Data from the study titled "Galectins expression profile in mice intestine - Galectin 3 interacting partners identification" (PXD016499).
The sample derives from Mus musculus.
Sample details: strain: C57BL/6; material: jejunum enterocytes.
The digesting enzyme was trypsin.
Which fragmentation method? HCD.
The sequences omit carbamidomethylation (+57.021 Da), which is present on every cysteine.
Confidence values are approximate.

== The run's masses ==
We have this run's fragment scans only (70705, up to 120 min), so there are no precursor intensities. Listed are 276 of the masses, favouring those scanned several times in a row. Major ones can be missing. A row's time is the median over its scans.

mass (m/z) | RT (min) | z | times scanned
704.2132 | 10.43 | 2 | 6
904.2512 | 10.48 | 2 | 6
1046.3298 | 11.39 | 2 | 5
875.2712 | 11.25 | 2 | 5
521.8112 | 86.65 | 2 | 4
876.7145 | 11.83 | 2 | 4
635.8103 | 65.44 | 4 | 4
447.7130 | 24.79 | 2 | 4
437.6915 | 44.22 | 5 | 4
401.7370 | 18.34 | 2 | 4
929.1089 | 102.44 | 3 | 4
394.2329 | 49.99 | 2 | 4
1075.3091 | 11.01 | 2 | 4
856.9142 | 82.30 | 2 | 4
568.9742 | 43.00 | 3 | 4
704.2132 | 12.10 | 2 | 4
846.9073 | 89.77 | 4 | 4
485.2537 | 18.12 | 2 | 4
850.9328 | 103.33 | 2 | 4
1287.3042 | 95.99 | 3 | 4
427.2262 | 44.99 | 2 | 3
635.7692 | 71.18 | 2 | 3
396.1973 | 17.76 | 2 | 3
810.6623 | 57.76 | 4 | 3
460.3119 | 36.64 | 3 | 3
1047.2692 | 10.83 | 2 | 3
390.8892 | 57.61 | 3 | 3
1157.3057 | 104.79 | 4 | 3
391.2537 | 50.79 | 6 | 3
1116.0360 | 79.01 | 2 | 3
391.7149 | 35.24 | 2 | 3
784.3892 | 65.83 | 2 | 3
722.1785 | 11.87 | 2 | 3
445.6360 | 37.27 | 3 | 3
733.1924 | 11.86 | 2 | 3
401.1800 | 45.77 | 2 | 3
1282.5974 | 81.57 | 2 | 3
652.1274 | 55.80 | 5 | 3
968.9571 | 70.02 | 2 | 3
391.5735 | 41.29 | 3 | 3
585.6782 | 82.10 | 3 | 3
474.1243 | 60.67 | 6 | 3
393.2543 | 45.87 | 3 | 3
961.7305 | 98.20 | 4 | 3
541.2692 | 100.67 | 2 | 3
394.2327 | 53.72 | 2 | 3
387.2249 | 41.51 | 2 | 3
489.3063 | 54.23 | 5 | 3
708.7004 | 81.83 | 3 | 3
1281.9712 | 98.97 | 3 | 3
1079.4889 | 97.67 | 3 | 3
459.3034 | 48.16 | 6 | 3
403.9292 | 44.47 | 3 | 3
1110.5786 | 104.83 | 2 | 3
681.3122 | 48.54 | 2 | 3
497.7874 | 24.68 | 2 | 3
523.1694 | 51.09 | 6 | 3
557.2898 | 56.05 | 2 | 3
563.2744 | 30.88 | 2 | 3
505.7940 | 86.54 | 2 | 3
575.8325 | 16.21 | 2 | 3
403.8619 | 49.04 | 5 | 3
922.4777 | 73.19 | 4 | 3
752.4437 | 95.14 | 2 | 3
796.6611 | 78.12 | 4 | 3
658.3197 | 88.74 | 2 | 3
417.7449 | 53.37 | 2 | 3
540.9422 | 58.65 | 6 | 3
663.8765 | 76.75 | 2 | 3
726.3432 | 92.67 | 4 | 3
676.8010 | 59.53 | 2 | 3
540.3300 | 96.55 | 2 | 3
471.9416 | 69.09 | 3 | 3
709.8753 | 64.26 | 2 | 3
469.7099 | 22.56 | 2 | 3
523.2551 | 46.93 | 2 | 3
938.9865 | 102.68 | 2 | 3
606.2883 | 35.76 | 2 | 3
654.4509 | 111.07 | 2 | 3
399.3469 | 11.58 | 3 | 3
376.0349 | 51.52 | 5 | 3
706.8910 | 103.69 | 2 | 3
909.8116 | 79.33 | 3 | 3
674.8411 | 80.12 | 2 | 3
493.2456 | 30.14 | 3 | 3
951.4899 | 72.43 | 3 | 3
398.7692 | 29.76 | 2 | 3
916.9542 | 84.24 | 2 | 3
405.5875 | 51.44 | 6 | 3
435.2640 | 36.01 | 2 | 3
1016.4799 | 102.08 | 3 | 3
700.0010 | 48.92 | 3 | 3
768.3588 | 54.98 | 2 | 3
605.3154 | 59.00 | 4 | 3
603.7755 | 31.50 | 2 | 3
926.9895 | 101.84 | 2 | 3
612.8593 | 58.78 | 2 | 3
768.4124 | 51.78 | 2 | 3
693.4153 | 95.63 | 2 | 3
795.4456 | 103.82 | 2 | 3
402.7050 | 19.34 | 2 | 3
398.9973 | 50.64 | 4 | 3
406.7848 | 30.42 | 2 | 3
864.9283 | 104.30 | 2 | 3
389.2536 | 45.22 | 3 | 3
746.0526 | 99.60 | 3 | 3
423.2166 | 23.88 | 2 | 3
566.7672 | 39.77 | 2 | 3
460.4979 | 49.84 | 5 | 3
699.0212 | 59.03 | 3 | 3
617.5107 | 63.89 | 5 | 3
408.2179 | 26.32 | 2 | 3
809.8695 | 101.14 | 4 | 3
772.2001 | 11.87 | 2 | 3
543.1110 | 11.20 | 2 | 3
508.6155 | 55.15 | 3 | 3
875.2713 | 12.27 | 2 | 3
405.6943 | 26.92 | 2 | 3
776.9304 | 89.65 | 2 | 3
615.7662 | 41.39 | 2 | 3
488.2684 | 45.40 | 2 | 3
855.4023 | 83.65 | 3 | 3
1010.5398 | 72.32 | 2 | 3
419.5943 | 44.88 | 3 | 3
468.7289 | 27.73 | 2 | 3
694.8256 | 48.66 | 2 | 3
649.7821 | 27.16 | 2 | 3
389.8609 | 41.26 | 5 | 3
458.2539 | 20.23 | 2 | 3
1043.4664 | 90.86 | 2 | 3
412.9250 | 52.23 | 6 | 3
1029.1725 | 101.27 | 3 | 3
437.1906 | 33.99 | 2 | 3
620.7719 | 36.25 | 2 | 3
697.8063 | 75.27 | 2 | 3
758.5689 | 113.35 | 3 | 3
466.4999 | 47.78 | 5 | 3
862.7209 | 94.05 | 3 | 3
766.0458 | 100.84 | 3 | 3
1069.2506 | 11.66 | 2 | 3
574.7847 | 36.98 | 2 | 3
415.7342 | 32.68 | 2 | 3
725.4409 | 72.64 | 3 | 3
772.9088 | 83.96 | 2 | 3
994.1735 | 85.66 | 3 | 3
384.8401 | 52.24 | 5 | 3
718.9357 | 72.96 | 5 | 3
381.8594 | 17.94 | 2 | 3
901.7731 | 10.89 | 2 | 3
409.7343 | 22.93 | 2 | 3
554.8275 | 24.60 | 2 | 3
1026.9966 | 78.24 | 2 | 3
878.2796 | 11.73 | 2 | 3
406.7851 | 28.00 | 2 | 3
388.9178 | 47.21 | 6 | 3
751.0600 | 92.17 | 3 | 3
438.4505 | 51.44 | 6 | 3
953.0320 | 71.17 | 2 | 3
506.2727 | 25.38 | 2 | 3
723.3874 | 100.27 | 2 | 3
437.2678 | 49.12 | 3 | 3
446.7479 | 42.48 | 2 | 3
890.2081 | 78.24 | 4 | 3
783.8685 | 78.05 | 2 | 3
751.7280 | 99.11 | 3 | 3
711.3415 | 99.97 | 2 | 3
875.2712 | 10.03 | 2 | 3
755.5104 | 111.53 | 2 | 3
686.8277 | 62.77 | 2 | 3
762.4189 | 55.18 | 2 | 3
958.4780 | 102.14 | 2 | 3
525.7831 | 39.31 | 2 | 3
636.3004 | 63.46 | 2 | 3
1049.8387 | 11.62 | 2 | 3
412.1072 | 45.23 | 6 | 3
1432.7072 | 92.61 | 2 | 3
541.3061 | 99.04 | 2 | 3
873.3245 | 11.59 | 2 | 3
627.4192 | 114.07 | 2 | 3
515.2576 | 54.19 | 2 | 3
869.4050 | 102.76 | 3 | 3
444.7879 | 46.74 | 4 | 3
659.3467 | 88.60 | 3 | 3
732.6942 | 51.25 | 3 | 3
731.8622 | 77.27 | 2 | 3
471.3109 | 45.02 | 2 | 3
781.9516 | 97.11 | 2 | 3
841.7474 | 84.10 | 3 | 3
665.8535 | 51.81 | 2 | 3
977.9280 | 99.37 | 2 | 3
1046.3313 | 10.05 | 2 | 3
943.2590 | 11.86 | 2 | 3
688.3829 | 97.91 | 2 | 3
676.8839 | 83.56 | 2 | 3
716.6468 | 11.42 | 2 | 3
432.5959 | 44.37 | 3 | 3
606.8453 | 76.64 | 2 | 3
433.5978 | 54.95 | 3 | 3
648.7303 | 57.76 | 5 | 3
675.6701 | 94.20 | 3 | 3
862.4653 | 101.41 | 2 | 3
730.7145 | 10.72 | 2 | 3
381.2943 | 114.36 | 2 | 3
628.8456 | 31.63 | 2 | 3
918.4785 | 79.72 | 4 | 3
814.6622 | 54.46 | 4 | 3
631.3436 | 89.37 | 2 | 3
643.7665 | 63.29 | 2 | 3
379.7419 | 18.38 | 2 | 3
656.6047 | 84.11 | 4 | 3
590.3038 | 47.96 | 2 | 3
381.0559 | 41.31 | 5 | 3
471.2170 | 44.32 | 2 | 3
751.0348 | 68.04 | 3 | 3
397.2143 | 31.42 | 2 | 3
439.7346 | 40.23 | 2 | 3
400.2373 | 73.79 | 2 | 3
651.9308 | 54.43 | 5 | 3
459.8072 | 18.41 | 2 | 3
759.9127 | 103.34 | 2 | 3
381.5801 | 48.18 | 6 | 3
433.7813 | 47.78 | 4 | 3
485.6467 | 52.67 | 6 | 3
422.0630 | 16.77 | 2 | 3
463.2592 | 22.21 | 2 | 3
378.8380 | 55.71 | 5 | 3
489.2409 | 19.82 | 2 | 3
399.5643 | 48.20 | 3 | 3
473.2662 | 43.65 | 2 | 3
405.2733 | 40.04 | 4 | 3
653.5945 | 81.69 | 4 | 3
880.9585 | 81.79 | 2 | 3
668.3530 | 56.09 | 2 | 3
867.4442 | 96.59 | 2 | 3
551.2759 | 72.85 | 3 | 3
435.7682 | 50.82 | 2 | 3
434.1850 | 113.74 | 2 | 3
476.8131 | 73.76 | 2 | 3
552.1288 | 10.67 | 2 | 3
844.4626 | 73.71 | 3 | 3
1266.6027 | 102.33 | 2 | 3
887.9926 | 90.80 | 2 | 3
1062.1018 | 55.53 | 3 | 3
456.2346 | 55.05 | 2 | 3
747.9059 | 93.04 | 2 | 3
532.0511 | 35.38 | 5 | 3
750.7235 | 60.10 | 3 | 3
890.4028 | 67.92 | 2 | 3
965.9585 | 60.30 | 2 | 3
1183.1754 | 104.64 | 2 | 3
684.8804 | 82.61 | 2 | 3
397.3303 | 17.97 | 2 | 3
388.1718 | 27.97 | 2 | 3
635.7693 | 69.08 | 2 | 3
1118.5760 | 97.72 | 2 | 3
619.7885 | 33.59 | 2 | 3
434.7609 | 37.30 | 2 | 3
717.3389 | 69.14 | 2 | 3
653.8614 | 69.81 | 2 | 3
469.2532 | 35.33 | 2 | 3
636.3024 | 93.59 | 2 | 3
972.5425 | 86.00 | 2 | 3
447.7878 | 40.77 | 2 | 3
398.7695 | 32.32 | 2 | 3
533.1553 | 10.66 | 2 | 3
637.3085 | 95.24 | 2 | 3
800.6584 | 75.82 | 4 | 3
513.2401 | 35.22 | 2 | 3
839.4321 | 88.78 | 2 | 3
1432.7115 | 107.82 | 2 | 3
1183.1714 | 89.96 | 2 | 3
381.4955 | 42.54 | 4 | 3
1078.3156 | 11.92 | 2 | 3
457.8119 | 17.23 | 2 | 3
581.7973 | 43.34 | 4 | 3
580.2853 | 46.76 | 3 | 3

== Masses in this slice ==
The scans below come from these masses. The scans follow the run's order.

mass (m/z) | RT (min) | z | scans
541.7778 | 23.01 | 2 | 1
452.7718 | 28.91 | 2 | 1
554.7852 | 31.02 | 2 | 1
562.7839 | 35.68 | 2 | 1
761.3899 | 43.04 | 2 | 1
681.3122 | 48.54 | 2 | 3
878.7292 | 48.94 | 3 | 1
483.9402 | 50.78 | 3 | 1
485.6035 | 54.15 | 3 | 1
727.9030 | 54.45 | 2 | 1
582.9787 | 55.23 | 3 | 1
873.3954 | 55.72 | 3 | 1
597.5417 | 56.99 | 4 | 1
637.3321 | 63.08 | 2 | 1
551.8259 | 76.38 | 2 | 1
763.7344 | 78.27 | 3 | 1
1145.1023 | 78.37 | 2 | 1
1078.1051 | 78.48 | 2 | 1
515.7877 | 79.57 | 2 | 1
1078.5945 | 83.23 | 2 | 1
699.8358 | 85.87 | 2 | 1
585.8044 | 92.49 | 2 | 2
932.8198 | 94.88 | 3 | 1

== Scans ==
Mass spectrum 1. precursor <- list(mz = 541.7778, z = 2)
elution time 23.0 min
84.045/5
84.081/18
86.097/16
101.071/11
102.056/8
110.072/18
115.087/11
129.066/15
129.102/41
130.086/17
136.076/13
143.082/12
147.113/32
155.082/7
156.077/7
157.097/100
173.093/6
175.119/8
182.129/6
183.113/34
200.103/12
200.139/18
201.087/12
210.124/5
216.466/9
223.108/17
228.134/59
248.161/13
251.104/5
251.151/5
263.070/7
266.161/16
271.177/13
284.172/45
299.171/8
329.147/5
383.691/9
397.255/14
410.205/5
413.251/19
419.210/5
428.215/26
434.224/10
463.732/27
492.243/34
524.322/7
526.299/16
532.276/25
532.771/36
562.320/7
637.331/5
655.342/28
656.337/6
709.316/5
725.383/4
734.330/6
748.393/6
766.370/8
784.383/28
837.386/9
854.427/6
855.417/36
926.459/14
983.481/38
Candidate: VGAAEEELHK
Probability correct: 99%
Ions assigned:
147.113: y(1)
284.172: y(2)
397.255: y(3)
526.299: y(4)
655.342: y(5)
784.383: y(6)
855.417: y(7)
926.459: y(8)
463.732: y(8)++
983.481: y(9)
492.243: y(9)++
157.097: b(2)
228.134: b(3)
299.171: b(4)
428.215: b(5)
130.086: y(1)-NH3
266.161: y(2)-H2O
637.331: y(5)-H2O
766.370: y(6)-H2O
383.691: y(6)-H2O++
419.210: y(7)-H2O++
210.124: b(3)-H2O
410.205: b(5)-H2O
129.102: a(2)
200.139: a(3)
271.177: a(4)
532.771: parent-H2O++
101.071: internal GA-CO
115.087: internal AA-CO
129.066: internal GA
143.082: internal AA
173.093: internal AE-CO
200.103: internal GAA
201.087: internal AE
251.151: internal LH
329.147: internal GAAE
84.045: imm(E-H2O)
84.081: imm(K-NH3)
86.097: imm(L/I)
102.056: imm(E)
110.072: imm(H)

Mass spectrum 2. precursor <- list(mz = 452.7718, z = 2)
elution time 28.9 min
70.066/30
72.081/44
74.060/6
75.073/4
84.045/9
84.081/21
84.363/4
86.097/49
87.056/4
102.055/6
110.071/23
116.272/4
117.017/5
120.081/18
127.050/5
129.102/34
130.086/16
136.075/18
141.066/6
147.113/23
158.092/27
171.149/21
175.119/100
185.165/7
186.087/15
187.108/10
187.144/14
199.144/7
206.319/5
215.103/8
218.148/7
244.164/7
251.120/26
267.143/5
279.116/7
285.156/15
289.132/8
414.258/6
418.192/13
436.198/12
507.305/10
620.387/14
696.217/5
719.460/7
Candidate: NAVLGFRK
Probability correct: 95%
Ions assigned:
147.113: y(1)
507.305: y(4)
620.387: y(5)
719.460: y(6)
186.087: b(2)
285.156: b(3)
129.102: y(1)-H2O
130.086: y(1)-NH3
267.143: b(3)-H2O
87.056: a(1)
158.092: a(2)
72.081: imm(V)
84.081: imm(K-NH3)
86.097: imm(L/I)
120.081: imm(F)

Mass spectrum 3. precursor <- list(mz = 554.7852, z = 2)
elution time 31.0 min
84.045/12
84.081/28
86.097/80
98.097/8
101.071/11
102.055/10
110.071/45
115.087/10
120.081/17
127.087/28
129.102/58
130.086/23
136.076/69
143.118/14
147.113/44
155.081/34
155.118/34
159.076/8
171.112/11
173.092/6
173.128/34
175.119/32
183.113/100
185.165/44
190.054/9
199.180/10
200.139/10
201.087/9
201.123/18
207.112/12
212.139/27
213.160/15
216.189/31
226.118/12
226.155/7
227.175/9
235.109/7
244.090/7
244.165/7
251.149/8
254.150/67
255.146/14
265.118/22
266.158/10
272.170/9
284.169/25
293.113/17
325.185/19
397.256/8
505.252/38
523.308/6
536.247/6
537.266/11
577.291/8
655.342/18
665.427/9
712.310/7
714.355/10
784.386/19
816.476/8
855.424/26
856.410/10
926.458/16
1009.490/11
Candidate: unknown

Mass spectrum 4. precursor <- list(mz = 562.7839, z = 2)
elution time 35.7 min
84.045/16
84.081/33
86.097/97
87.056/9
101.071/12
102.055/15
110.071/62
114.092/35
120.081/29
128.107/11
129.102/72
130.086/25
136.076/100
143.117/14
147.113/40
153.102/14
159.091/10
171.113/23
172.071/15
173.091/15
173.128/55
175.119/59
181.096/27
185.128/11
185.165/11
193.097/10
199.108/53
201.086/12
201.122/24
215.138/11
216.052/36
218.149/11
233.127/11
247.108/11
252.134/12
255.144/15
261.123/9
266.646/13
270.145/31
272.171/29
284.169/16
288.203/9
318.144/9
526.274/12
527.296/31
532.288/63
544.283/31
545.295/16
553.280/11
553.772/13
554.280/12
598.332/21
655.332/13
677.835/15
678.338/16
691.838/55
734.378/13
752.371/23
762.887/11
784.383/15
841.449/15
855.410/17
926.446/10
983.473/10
Compared with scan 1, this peptide measures about 42.01 Da heavier. Recurring here: scan 1's y(1), y(2), y(5), y(6), y(7), y(8) and y(9). Shifted by that mass: scan 1's b(2) to 199.108, b(3) to 270.145.
Candidate: (ac)-VGAAEEELHK
Probability correct: 65%
Close rivals: something else, 35%
Ions assigned:
147.113: y(1)
284.169: y(2)
655.332: y(5)
784.383: y(6)
855.410: y(7)
926.446: y(8)
983.473: y(9)
199.108: b(2)
270.145: b(3)
129.102: y(1)-H2O
130.086: y(1)-NH3
181.096: b(2)-H2O
252.134: b(3)-H2O
114.092: a(1)
171.113: a(2)
553.772: parent-H2O++
554.280: parent-NH3++
84.045: imm(E-H2O)
84.081: imm(K-NH3)
86.097: imm(L/I)
102.055: imm(E)
110.071: imm(H)

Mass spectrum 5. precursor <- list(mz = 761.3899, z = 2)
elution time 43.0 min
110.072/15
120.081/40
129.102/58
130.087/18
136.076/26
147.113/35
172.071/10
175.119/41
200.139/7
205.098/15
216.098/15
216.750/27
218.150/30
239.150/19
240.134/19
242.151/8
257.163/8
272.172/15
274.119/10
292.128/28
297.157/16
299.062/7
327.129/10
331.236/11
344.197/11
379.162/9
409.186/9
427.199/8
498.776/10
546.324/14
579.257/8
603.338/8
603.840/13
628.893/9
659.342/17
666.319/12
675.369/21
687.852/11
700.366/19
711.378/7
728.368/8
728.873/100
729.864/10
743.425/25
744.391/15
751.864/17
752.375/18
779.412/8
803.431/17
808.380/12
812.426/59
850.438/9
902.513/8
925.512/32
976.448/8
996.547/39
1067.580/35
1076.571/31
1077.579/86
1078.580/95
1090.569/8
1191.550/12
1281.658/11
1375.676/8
Candidate: FGSYAALHENTLAK
Probability correct: 99%
Ions assigned:
147.113: y(1)
218.150: y(2)
331.236: y(3)
546.324: y(5)
675.369: y(6)
812.426: y(7)
925.512: y(8)
996.547: y(9)
498.776: y(9)++
1067.580: y(10)
659.342: y(12)++
687.852: y(13)++
205.098: b(2)
292.128: b(3)
976.448: b(9)
1191.550: b(11)
1375.676: b(13)
129.102: y(1)-H2O
130.087: y(1)-NH3
200.139: y(2)-H2O
274.119: b(3)-H2O
579.257: b(6)-H2O
752.375: parent-H2O++
379.162: internal GSYA
110.072: imm(H)
120.081: imm(F)
136.076: imm(Y)

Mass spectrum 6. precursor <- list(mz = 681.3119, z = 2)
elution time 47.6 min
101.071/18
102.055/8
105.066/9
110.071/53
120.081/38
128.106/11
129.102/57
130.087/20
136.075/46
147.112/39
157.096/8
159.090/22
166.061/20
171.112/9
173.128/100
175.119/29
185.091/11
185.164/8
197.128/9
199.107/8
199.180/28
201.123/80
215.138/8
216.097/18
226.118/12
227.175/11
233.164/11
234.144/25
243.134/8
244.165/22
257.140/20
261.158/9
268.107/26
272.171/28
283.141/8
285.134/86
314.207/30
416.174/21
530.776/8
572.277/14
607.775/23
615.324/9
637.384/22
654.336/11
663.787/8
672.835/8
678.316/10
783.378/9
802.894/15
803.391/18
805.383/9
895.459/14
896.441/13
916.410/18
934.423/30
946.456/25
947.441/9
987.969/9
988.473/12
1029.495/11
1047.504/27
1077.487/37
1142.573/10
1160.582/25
Candidate: FHMYEGYSLSK
Probability correct: 99%
Ions assigned:
147.112: y(1)
234.144: y(2)
654.336: y(6)
783.378: y(7)
946.456: y(8)
1077.487: y(9)
607.775: y(10)++
285.134: b(2)
416.174: b(3)
129.102: y(1)-H2O
130.087: y(1)-NH3
257.140: a(2)
102.055: imm(E)
110.071: imm(H)
120.081: imm(F)
136.075: imm(Y)

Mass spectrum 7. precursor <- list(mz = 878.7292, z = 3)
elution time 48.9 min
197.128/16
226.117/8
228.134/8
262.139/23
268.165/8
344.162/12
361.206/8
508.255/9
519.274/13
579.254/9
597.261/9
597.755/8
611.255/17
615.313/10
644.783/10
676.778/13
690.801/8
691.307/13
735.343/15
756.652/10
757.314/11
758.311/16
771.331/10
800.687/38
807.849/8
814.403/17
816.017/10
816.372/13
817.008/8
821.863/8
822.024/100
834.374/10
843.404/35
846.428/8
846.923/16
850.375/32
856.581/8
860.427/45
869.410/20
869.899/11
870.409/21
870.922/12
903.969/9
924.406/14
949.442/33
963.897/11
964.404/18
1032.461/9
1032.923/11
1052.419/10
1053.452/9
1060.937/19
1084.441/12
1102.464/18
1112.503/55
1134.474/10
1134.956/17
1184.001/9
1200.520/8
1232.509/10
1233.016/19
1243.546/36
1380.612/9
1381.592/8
Candidate: GIPVM(ox)GHSEGICHMYVDSEASVDK
Probability correct: 99%
Ions assigned:
262.139: y(2)
361.206: y(3)
519.274: y(5)
735.343: y(7)
850.375: y(8)
949.442: y(9)
1112.503: y(10)
1243.546: y(11)
1380.612: y(12)
690.801: y(12)++
963.897: y(17)++
1032.461: y(18)++
1060.937: y(19)++
1134.474: y(20)++
1184.001: y(21)++
1232.509: y(22)++
822.024: y(22)+++
268.165: b(3)
924.406: b(9)
1052.419: y(19)-NH3++
1102.464: y(20)-CH4SO++
1200.520: y(22)-CH4SO++
834.374: b(15)-H2O++
344.162: internal PVM(ox)
691.307: y(12)++ iso1
964.404: y(17)++ iso1
1233.016: y(22)++ iso1

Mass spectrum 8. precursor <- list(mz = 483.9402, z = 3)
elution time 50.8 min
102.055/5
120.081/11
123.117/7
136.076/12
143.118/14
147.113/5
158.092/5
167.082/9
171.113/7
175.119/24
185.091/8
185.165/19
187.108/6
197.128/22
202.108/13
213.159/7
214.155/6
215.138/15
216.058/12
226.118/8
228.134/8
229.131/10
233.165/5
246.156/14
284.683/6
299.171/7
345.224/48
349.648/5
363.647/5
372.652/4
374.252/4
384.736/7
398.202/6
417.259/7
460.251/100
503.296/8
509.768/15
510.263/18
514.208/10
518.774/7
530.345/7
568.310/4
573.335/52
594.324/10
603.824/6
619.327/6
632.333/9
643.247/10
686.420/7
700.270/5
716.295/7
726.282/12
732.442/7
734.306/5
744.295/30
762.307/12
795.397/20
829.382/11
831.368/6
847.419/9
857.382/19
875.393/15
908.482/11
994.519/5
Candidate: VLATAFDTTLGGRK
Probability correct: 90%
Ions assigned:
147.113: y(1)
417.259: y(4)
530.345: y(5)
732.442: y(7)
994.519: y(9)
619.327: y(12)++
213.159: b(2)
185.165: a(2)
120.081: imm(F)
Likely interfering peptide: ELAVQIYEEARK [z=3] - y(3) 374.252, y(4) 503.296, y(5) 632.333, y(6) 795.397, y(7) 908.482

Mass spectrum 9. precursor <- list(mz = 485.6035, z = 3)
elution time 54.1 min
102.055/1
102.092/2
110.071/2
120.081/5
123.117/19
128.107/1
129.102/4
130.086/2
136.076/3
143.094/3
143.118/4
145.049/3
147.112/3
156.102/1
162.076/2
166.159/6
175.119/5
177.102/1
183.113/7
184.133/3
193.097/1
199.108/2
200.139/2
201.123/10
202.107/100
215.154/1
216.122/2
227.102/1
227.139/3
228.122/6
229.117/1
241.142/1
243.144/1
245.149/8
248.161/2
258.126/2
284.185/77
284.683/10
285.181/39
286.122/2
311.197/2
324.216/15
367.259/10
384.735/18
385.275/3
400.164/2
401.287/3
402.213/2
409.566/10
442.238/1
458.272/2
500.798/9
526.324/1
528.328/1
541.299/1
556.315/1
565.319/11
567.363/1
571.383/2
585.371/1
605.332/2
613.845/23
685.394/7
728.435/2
Candidate: EVPESLRQDLLR
Probability correct: 90%
Ions assigned:
175.119: y(1)
401.287: y(3)
500.798: y(8)++
565.319: y(9)++
613.845: y(10)++
409.566: y(10)+++
229.117: b(2)
556.315: y(9)-H2O++
605.332: y(10)-NH3++
102.055: a(1)
201.123: a(2)

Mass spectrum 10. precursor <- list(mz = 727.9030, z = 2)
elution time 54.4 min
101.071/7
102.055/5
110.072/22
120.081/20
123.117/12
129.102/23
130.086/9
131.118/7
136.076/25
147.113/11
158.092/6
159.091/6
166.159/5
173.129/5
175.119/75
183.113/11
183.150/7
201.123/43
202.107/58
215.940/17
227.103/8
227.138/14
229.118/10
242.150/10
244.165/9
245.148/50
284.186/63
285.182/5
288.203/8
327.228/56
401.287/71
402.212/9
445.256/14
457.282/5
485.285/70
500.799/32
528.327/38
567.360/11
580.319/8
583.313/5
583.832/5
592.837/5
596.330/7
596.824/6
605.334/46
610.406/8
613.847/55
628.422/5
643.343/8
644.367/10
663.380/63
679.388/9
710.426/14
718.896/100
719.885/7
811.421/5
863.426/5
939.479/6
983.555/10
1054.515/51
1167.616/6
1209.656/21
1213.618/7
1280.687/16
The same neutral mass as scan 9, in a different charge state and at about the same time. The peaks in common include that scan's b(2), y(1), y(3), y(8)++ and y(10)++.
Candidate: EVPESLRQDLLR
Probability correct: 99%
Ions assigned:
175.119: y(1)
288.203: y(2)
401.287: y(3)
644.367: y(5)
457.282: y(7)++
500.799: y(8)++
613.847: y(10)++
663.380: y(11)++
229.118: b(2)
1054.515: b(9)
1280.687: b(11)
158.092: y(1)-NH3
983.555: y(8)-NH3
1209.656: y(10)-NH3
605.334: y(10)-NH3++
102.055: a(1)
201.123: a(2)
718.896: parent-H2O++
227.103: internal PE
485.285: internal SLRQ
101.071: imm(Q)

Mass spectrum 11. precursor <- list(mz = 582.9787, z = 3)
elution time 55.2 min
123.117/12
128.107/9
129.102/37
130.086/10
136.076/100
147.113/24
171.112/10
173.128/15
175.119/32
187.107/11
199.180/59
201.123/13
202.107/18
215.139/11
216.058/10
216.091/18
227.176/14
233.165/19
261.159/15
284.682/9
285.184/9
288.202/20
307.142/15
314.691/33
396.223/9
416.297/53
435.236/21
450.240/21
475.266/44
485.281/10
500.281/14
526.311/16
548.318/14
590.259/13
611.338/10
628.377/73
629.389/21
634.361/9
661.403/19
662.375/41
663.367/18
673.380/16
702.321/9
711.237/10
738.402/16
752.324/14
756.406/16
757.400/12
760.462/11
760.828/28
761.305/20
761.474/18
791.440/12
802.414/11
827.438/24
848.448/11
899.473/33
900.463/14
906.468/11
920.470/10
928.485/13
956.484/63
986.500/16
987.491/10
Candidate: (pyro)-QRPPTVVSPEFHTLR
Probability correct: 90%
Ions assigned:
175.119: y(1)
288.202: y(2)
526.311: y(4)
673.380: y(5)
802.414: y(6)
899.473: y(7)
450.240: y(7)++
986.500: y(8)
848.448: b(8)
928.485: b(9)-NH3

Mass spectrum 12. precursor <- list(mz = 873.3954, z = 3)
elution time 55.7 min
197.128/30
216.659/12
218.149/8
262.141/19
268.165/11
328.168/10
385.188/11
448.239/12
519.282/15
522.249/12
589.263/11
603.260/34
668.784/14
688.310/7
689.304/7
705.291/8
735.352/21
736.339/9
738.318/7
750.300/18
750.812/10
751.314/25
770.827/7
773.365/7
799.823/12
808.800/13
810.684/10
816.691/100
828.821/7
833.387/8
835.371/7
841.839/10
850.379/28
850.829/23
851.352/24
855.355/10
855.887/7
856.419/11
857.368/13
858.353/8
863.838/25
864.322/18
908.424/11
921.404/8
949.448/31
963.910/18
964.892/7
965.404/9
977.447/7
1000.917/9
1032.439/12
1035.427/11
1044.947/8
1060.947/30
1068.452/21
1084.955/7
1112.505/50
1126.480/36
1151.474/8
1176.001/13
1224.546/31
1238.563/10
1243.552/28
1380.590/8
Relative to scan 7, this peptide measures about 16.00 Da lighter. Recurring here: scan 7's y(8), y(9), y(10), y(11), y(12), y(17)++, y(18)++ and y(19)++. Shifted by that mass, divided by the ion's charge: that scan's b(9) to 908.424, y(20)++ to 1126.480, y(21)++ to 1176.001, y(22)+++ to 816.691.
Candidate: GIPVMGHSEGICHMYVDSEASVDK
Probability correct: 99%
Ions assigned:
262.141: y(2)
448.239: y(4)
519.282: y(5)
735.352: y(7)
850.379: y(8)
949.448: y(9)
1112.505: y(10)
1243.552: y(11)
1380.590: y(12)
770.827: y(13)++
855.887: y(15)++
963.910: y(17)++
1032.439: y(18)++
1060.947: y(19)++
1126.480: y(20)++
1176.001: y(21)++
1224.546: y(22)++
816.691: y(22)+++
268.165: b(3)
908.424: b(9)
1238.563: b(12)
688.310: b(13)++
835.371: b(15)++
197.128: internal PV
328.168: internal PVM
385.188: internal PVMG
522.249: internal PVMGH

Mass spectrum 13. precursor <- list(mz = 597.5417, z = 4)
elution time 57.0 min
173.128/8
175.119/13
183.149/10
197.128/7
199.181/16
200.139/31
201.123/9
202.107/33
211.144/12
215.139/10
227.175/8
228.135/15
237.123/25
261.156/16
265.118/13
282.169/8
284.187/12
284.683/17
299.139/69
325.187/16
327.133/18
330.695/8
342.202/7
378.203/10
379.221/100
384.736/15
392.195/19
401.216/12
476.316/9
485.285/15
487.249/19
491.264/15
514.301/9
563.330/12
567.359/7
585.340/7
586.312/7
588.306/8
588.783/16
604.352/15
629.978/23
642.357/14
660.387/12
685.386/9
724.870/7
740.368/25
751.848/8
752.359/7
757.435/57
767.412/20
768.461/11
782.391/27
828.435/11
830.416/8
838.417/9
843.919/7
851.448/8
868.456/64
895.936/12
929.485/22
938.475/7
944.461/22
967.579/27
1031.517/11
Candidate: GAEELPDEESRVHSTLLEYGR
Probability correct: 90%
Ions assigned:
175.119: y(1)
851.448: y(7)
838.417: y(14)++
895.936: y(15)++
944.461: y(16)++
629.978: y(16)+++

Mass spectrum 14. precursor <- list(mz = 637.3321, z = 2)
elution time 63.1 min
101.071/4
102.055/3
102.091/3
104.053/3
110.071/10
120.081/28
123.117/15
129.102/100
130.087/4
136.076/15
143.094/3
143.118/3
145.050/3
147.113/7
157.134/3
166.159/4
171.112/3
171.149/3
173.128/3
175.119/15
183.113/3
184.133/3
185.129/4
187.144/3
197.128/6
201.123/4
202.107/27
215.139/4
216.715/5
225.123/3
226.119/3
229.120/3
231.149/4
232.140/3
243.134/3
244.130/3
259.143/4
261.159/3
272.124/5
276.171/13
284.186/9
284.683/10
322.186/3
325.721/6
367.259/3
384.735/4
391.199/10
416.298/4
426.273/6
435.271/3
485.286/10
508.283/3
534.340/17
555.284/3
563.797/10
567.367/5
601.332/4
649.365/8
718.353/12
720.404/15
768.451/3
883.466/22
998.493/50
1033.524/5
Candidate: FKDYADVLFR
Probability correct: 99%
Ions assigned:
175.119: y(1)
322.186: y(2)
435.271: y(3)
534.340: y(4)
649.365: y(5)
720.404: y(6)
883.466: y(7)
998.493: y(8)
563.797: y(9)++
276.171: b(2)
391.199: b(3)
555.284: y(9)-NH3++
259.143: b(2)-NH3
120.081: imm(F)
136.076: imm(Y)

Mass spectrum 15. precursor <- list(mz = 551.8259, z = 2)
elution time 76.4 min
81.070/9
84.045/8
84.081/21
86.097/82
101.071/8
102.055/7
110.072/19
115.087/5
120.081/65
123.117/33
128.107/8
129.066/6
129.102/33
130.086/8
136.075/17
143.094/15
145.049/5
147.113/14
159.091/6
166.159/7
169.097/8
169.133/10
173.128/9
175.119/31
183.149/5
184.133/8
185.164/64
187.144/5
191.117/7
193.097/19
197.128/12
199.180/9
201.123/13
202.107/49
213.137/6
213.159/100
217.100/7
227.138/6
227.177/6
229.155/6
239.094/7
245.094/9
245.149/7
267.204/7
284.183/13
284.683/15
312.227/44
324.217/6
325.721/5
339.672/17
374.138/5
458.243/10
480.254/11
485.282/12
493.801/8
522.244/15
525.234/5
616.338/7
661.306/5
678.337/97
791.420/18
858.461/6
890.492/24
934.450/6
Candidate: VLVIPVCFR
Probability correct: 98%
Ions assigned:
175.119: y(1)
678.337: y(5)
339.672: y(5)++
791.420: y(6)
890.492: y(7)
213.159: b(2)
312.227: b(3)
661.306: y(5)-NH3
185.164: a(2)
169.133: internal PV-CO
197.128: internal PV
86.097: imm(L/I)
120.081: imm(F)

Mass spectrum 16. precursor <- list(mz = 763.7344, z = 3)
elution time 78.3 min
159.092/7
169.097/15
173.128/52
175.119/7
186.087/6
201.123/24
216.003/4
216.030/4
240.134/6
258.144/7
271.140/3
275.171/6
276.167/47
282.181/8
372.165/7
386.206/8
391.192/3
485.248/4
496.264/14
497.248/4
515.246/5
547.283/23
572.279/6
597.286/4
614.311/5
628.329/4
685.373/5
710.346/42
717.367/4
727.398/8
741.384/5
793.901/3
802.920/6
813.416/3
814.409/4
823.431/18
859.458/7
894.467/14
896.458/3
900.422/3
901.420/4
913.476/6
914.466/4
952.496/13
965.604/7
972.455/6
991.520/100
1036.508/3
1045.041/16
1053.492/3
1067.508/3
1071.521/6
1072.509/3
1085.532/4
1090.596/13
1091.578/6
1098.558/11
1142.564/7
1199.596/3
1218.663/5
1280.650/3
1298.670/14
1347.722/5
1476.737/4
Candidate: SLGQWLQEEKVPAIYGVDTR
Probability correct: 99%
Ions assigned:
175.119: y(1)
276.167: y(2)
391.192: y(3)
547.283: y(5)
710.346: y(6)
823.431: y(7)
894.467: y(8)
991.520: y(9)
496.264: y(9)++
1090.596: y(10)
1347.722: y(12)
802.920: y(14)++
859.458: y(15)++
952.496: y(16)++
1045.041: y(18)++
201.123: b(2)
258.144: b(3)
386.206: b(4)
572.279: b(5)
685.373: b(6)
813.416: b(7)
1071.521: b(9)
1199.596: b(10)
1298.670: b(11)
793.901: y(14)-H2O++
240.134: b(3)-H2O
1053.492: b(9)-H2O
1280.650: b(11)-H2O
173.128: a(2)
169.097: internal PA
186.087: internal GQ
282.181: internal PAI
372.165: internal GQW
485.248: internal LGQW
515.246: internal QEEK
159.092: imm(W)

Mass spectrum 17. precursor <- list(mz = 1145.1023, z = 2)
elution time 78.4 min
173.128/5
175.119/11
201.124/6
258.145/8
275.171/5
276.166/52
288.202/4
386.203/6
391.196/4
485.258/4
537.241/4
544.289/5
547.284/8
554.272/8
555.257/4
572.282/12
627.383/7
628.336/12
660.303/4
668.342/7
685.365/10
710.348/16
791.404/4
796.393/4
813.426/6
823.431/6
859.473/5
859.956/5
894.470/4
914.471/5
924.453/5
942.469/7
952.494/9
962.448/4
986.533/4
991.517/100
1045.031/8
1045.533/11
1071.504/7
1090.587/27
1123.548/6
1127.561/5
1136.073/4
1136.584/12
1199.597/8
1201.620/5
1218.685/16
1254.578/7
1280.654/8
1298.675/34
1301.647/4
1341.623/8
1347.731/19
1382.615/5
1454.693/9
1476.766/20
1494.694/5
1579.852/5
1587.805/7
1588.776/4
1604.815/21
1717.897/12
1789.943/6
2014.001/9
Same neutral mass as scan 16, in a different charge state and at about the same time. The peaks in common include that scan's y(7), y(8), y(9), y(10), y(12), y(15)++, y(16)++ and y(18)++.
Candidate: SLGQWLQEEKVPAIYGVDTR
Probability correct: 99%
Ions assigned:
175.119: y(1)
276.166: y(2)
391.196: y(3)
547.284: y(5)
710.348: y(6)
823.431: y(7)
894.470: y(8)
991.517: y(9)
1090.587: y(10)
1218.685: y(11)
1347.731: y(12)
1476.766: y(13)
1604.815: y(14)
1717.897: y(15)
859.473: y(15)++
952.494: y(16)++
1045.031: y(18)++
201.124: b(2)
258.145: b(3)
386.203: b(4)
572.282: b(5)
685.365: b(6)
813.426: b(7)
942.469: b(8)
1071.504: b(9)
1199.597: b(10)
1298.675: b(11)
1579.852: b(14)
2014.001: b(18)
1587.805: y(14)-NH3
554.272: b(5)-H2O
555.257: b(5)-NH3
668.342: b(6)-NH3
796.393: b(7)-NH3
924.453: b(8)-H2O
1280.654: b(11)-H2O
173.128: a(2)
544.289: a(5)
914.471: a(8)
1136.584: parent-NH3++
1045.533: y(18)++ iso1

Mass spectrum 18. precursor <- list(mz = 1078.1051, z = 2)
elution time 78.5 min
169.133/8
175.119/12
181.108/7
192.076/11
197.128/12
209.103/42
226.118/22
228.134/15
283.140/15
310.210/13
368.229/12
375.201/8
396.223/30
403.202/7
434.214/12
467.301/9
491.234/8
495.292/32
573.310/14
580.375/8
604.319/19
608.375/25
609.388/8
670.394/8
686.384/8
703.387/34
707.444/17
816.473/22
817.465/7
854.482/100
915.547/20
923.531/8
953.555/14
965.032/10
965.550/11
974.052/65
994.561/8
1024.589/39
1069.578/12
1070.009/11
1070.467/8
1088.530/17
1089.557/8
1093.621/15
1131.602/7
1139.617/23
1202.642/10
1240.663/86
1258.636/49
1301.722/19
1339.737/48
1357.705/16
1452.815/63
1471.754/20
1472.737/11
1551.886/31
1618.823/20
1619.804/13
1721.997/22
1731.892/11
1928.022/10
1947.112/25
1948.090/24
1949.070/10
Candidate: AHPQGLVLVTDAVPALGLGNGR
Probability correct: 99%
Ions assigned:
175.119: y(1)
403.202: y(4)
573.310: y(6)
854.482: y(9)
953.555: y(10)
1024.589: y(11)
1139.617: y(12)
1240.663: y(13)
1339.737: y(14)
1452.815: y(15)
1551.886: y(16)
1721.997: y(18)
1947.112: y(20)
974.052: y(20)++
209.103: b(2)
434.214: b(4)
491.234: b(5)
604.319: b(6)
703.387: b(7)
816.473: b(8)
915.547: b(9)
1131.602: b(11)
1202.642: b(12)
1301.722: b(13)
965.550: y(20)-NH3++
181.108: a(2)
1069.578: parent-NH3++
169.133: internal VP-CO
197.128: internal VP
226.118: internal PQ
228.134: internal GLG
283.140: internal PQG
396.223: internal PQGL
495.292: internal PQGLV
608.375: internal PQGLVL

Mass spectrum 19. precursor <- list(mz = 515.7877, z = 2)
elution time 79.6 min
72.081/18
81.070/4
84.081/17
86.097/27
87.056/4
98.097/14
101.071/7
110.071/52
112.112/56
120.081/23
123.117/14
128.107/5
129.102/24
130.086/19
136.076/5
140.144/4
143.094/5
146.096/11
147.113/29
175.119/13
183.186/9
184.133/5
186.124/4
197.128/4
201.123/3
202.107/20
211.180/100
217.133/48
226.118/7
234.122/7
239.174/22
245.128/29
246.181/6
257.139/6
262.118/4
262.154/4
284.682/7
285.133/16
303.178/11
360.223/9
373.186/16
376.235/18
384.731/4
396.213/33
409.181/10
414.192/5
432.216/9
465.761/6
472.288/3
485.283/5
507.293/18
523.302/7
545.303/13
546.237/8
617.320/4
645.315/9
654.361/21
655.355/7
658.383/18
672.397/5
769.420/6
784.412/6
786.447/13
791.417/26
Candidate: (+26)-FAQLIEQR
Probability correct: 85%
Close rivals: something else, 15%
Ions assigned:
175.119: y(1)
303.178: y(2)
432.216: y(3)
545.303: y(4)
658.383: y(5)
786.447: y(6)
245.128: b(2)
373.186: b(3)
769.420: y(6)-NH3
146.096: a(1)
217.133: a(2)
86.097: imm(L/I)
101.071: imm(Q)
120.081: imm(F)

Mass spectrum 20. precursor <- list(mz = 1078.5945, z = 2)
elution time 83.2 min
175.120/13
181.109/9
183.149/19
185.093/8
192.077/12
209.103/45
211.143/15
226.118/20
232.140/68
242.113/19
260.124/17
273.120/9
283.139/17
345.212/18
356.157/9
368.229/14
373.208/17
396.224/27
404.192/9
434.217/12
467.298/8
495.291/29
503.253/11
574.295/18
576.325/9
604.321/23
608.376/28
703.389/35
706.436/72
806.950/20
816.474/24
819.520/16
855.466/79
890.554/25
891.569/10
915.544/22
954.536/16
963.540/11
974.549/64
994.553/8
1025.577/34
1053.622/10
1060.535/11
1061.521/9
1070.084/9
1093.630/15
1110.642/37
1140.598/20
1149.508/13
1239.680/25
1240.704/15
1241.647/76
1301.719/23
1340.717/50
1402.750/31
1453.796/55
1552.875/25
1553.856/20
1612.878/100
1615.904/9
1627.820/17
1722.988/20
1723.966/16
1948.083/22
Relative to scan 18, this peptide measures about 0.98 Da heavier. Shared peaks include that scan's b(2), b(4), b(6), b(7), b(8), b(9), b(13) and y(1). Shifted by that mass: that scan's y(4) to 404.192, y(6) to 574.295, y(9) to 855.466, y(10) to 954.536, y(11) to 1025.577.
Candidate: AHPQGLVLVTDAVPALGLGN(deam)GR
Probability correct: 99%
Ions assigned:
175.120: y(1)
232.140: y(2)
404.192: y(4)
574.295: y(6)
855.466: y(9)
954.536: y(10)
1025.577: y(11)
1140.598: y(12)
1241.647: y(13)
1340.717: y(14)
1453.796: y(15)
1552.875: y(16)
1722.988: y(18)
1948.083: y(20)
974.549: y(20)++
209.103: b(2)
434.217: b(4)
604.321: b(6)
703.389: b(7)
816.474: b(8)
915.544: b(9)
1301.719: b(13)
181.109: a(2)
576.325: a(6)
1070.084: parent-NH3++
226.118: internal PQ
283.139: internal PQG
396.224: internal PQGL
495.291: internal PQGLV
608.376: internal PQGLVL

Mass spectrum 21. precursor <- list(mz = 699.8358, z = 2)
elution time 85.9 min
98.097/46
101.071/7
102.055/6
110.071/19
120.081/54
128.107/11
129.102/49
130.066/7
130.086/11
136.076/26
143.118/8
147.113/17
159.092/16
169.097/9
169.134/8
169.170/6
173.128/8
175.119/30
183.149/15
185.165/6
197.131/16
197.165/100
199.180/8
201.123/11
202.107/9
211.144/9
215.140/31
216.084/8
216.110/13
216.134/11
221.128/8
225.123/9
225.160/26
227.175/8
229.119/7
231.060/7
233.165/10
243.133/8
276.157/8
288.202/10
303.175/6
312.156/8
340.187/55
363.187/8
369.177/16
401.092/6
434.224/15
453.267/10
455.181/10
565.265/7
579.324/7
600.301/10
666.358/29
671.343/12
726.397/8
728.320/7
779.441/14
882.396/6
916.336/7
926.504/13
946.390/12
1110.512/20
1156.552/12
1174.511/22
Candidate: (+26)-VVDLM(ox)AYMASKE
Probability correct: 85%
Close rivals: something else, 15%
Ions assigned:
276.157: y(2)
363.187: y(3)
434.224: y(4)
565.265: y(5)
728.320: y(6)
946.390: y(8)
1174.511: y(10)
225.160: b(2)
340.187: b(3)
453.267: b(4)
600.301: b(5)
671.343: b(6)
882.396: y(8)-CH4SO
1110.512: y(10)-CH4SO
98.097: a(1)
197.165: a(2)
102.055: imm(E)
136.076: imm(Y)

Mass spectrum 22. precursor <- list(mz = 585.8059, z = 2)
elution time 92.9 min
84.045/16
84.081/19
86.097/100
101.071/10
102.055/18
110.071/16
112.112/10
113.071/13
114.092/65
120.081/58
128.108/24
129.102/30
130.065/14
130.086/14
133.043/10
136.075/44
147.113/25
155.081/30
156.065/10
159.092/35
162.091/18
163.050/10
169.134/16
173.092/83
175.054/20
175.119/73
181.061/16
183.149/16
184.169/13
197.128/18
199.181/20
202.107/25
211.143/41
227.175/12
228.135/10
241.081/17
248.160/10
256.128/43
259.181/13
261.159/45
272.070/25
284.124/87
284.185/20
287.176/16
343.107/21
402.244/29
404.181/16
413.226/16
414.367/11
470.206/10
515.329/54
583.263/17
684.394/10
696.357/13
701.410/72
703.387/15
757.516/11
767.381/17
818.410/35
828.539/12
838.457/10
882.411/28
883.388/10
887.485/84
Candidate: (+26)-EQWWLNLR
Probability correct: 90%
Ions assigned:
175.119: y(1)
402.244: y(3)
515.329: y(4)
701.410: y(5)
887.485: y(6)
156.065: b(1)
284.124: b(2)
470.206: b(3)
256.128: a(2)
84.045: imm(E-H2O)
86.097: imm(L/I)
101.071: imm(Q)
102.055: imm(E)
159.092: imm(W)

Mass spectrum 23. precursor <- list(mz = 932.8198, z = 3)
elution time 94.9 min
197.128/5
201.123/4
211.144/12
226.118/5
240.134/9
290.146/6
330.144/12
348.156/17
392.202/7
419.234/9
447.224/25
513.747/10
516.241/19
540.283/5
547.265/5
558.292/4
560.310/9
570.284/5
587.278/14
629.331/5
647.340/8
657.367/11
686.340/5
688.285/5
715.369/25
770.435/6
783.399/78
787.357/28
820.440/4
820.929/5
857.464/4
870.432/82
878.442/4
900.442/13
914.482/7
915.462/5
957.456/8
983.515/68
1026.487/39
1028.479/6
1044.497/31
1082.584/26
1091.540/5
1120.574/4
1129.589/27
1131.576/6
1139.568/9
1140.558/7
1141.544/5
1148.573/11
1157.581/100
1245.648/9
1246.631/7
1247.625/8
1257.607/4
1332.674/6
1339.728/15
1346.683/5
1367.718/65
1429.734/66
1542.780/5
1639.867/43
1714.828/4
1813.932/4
Candidate: DSREEAVLGSIPLPSYVISPVAPEDR
Probability correct: 99%
Ions assigned:
290.146: y(2)
516.241: y(4)
587.278: y(5)
686.340: y(6)
783.399: y(7)
392.202: y(7)++
870.432: y(8)
983.515: y(9)
1082.584: y(10)
1245.648: y(11)
1332.674: y(12)
1429.734: y(13)
715.369: y(13)++
1639.867: y(15)
820.440: y(15)++
688.285: b(6)
787.357: b(7)
900.442: b(8)
957.456: b(9)
1044.497: b(10)
1157.581: b(11)
1367.718: b(13)
1813.932: b(17)
1026.487: b(10)-H2O
513.747: b(10)-H2O++
1139.568: b(11)-H2O
1140.558: b(11)-NH3
570.284: b(11)-H2O++
1129.589: a(11)
1339.728: a(13)
197.128: internal PV
201.123: internal SI
211.144: internal IP
330.144: internal PSY-H2O
348.156: internal PSY
447.224: internal PSYV
558.292: internal PLPSY
560.310: internal PSYVI
647.340: internal PSYVIS

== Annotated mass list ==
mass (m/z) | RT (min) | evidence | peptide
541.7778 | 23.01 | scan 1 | VGAAEEELHK
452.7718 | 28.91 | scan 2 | NAVLGFRK
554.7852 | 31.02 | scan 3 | no label
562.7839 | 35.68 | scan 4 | (ac)-VGAAEEELHK (uncertain)
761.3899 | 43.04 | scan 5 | FGSYAALHENTLAK
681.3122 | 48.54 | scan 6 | FHMYEGYSLSK
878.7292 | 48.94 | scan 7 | GIPVM(ox)GHSEGICHMYVDSEASVDK
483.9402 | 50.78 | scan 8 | VLATAFDTTLGGRK
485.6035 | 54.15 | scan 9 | EVPESLRQDLLR
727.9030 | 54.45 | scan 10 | EVPESLRQDLLR
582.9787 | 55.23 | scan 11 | (pyro)-QRPPTVVSPEFHTLR
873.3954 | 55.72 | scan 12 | GIPVMGHSEGICHMYVDSEASVDK
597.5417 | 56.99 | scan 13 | GAEELPDEESRVHSTLLEYGR
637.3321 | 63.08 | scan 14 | FKDYADVLFR
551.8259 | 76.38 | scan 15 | VLVIPVCFR
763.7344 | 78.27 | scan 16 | SLGQWLQEEKVPAIYGVDTR
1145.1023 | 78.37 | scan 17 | SLGQWLQEEKVPAIYGVDTR
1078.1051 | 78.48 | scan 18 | AHPQGLVLVTDAVPALGLGNGR
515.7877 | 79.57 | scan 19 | (+26)-FAQLIEQR
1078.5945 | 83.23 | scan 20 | AHPQGLVLVTDAVPALGLGN(deam)GR
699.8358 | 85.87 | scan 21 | (+26)-VVDLM(ox)AYMASKE
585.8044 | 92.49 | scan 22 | (+26)-EQWWLNLR
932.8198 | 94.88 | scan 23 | DSREEAVLGSIPLPSYVISPVAPEDR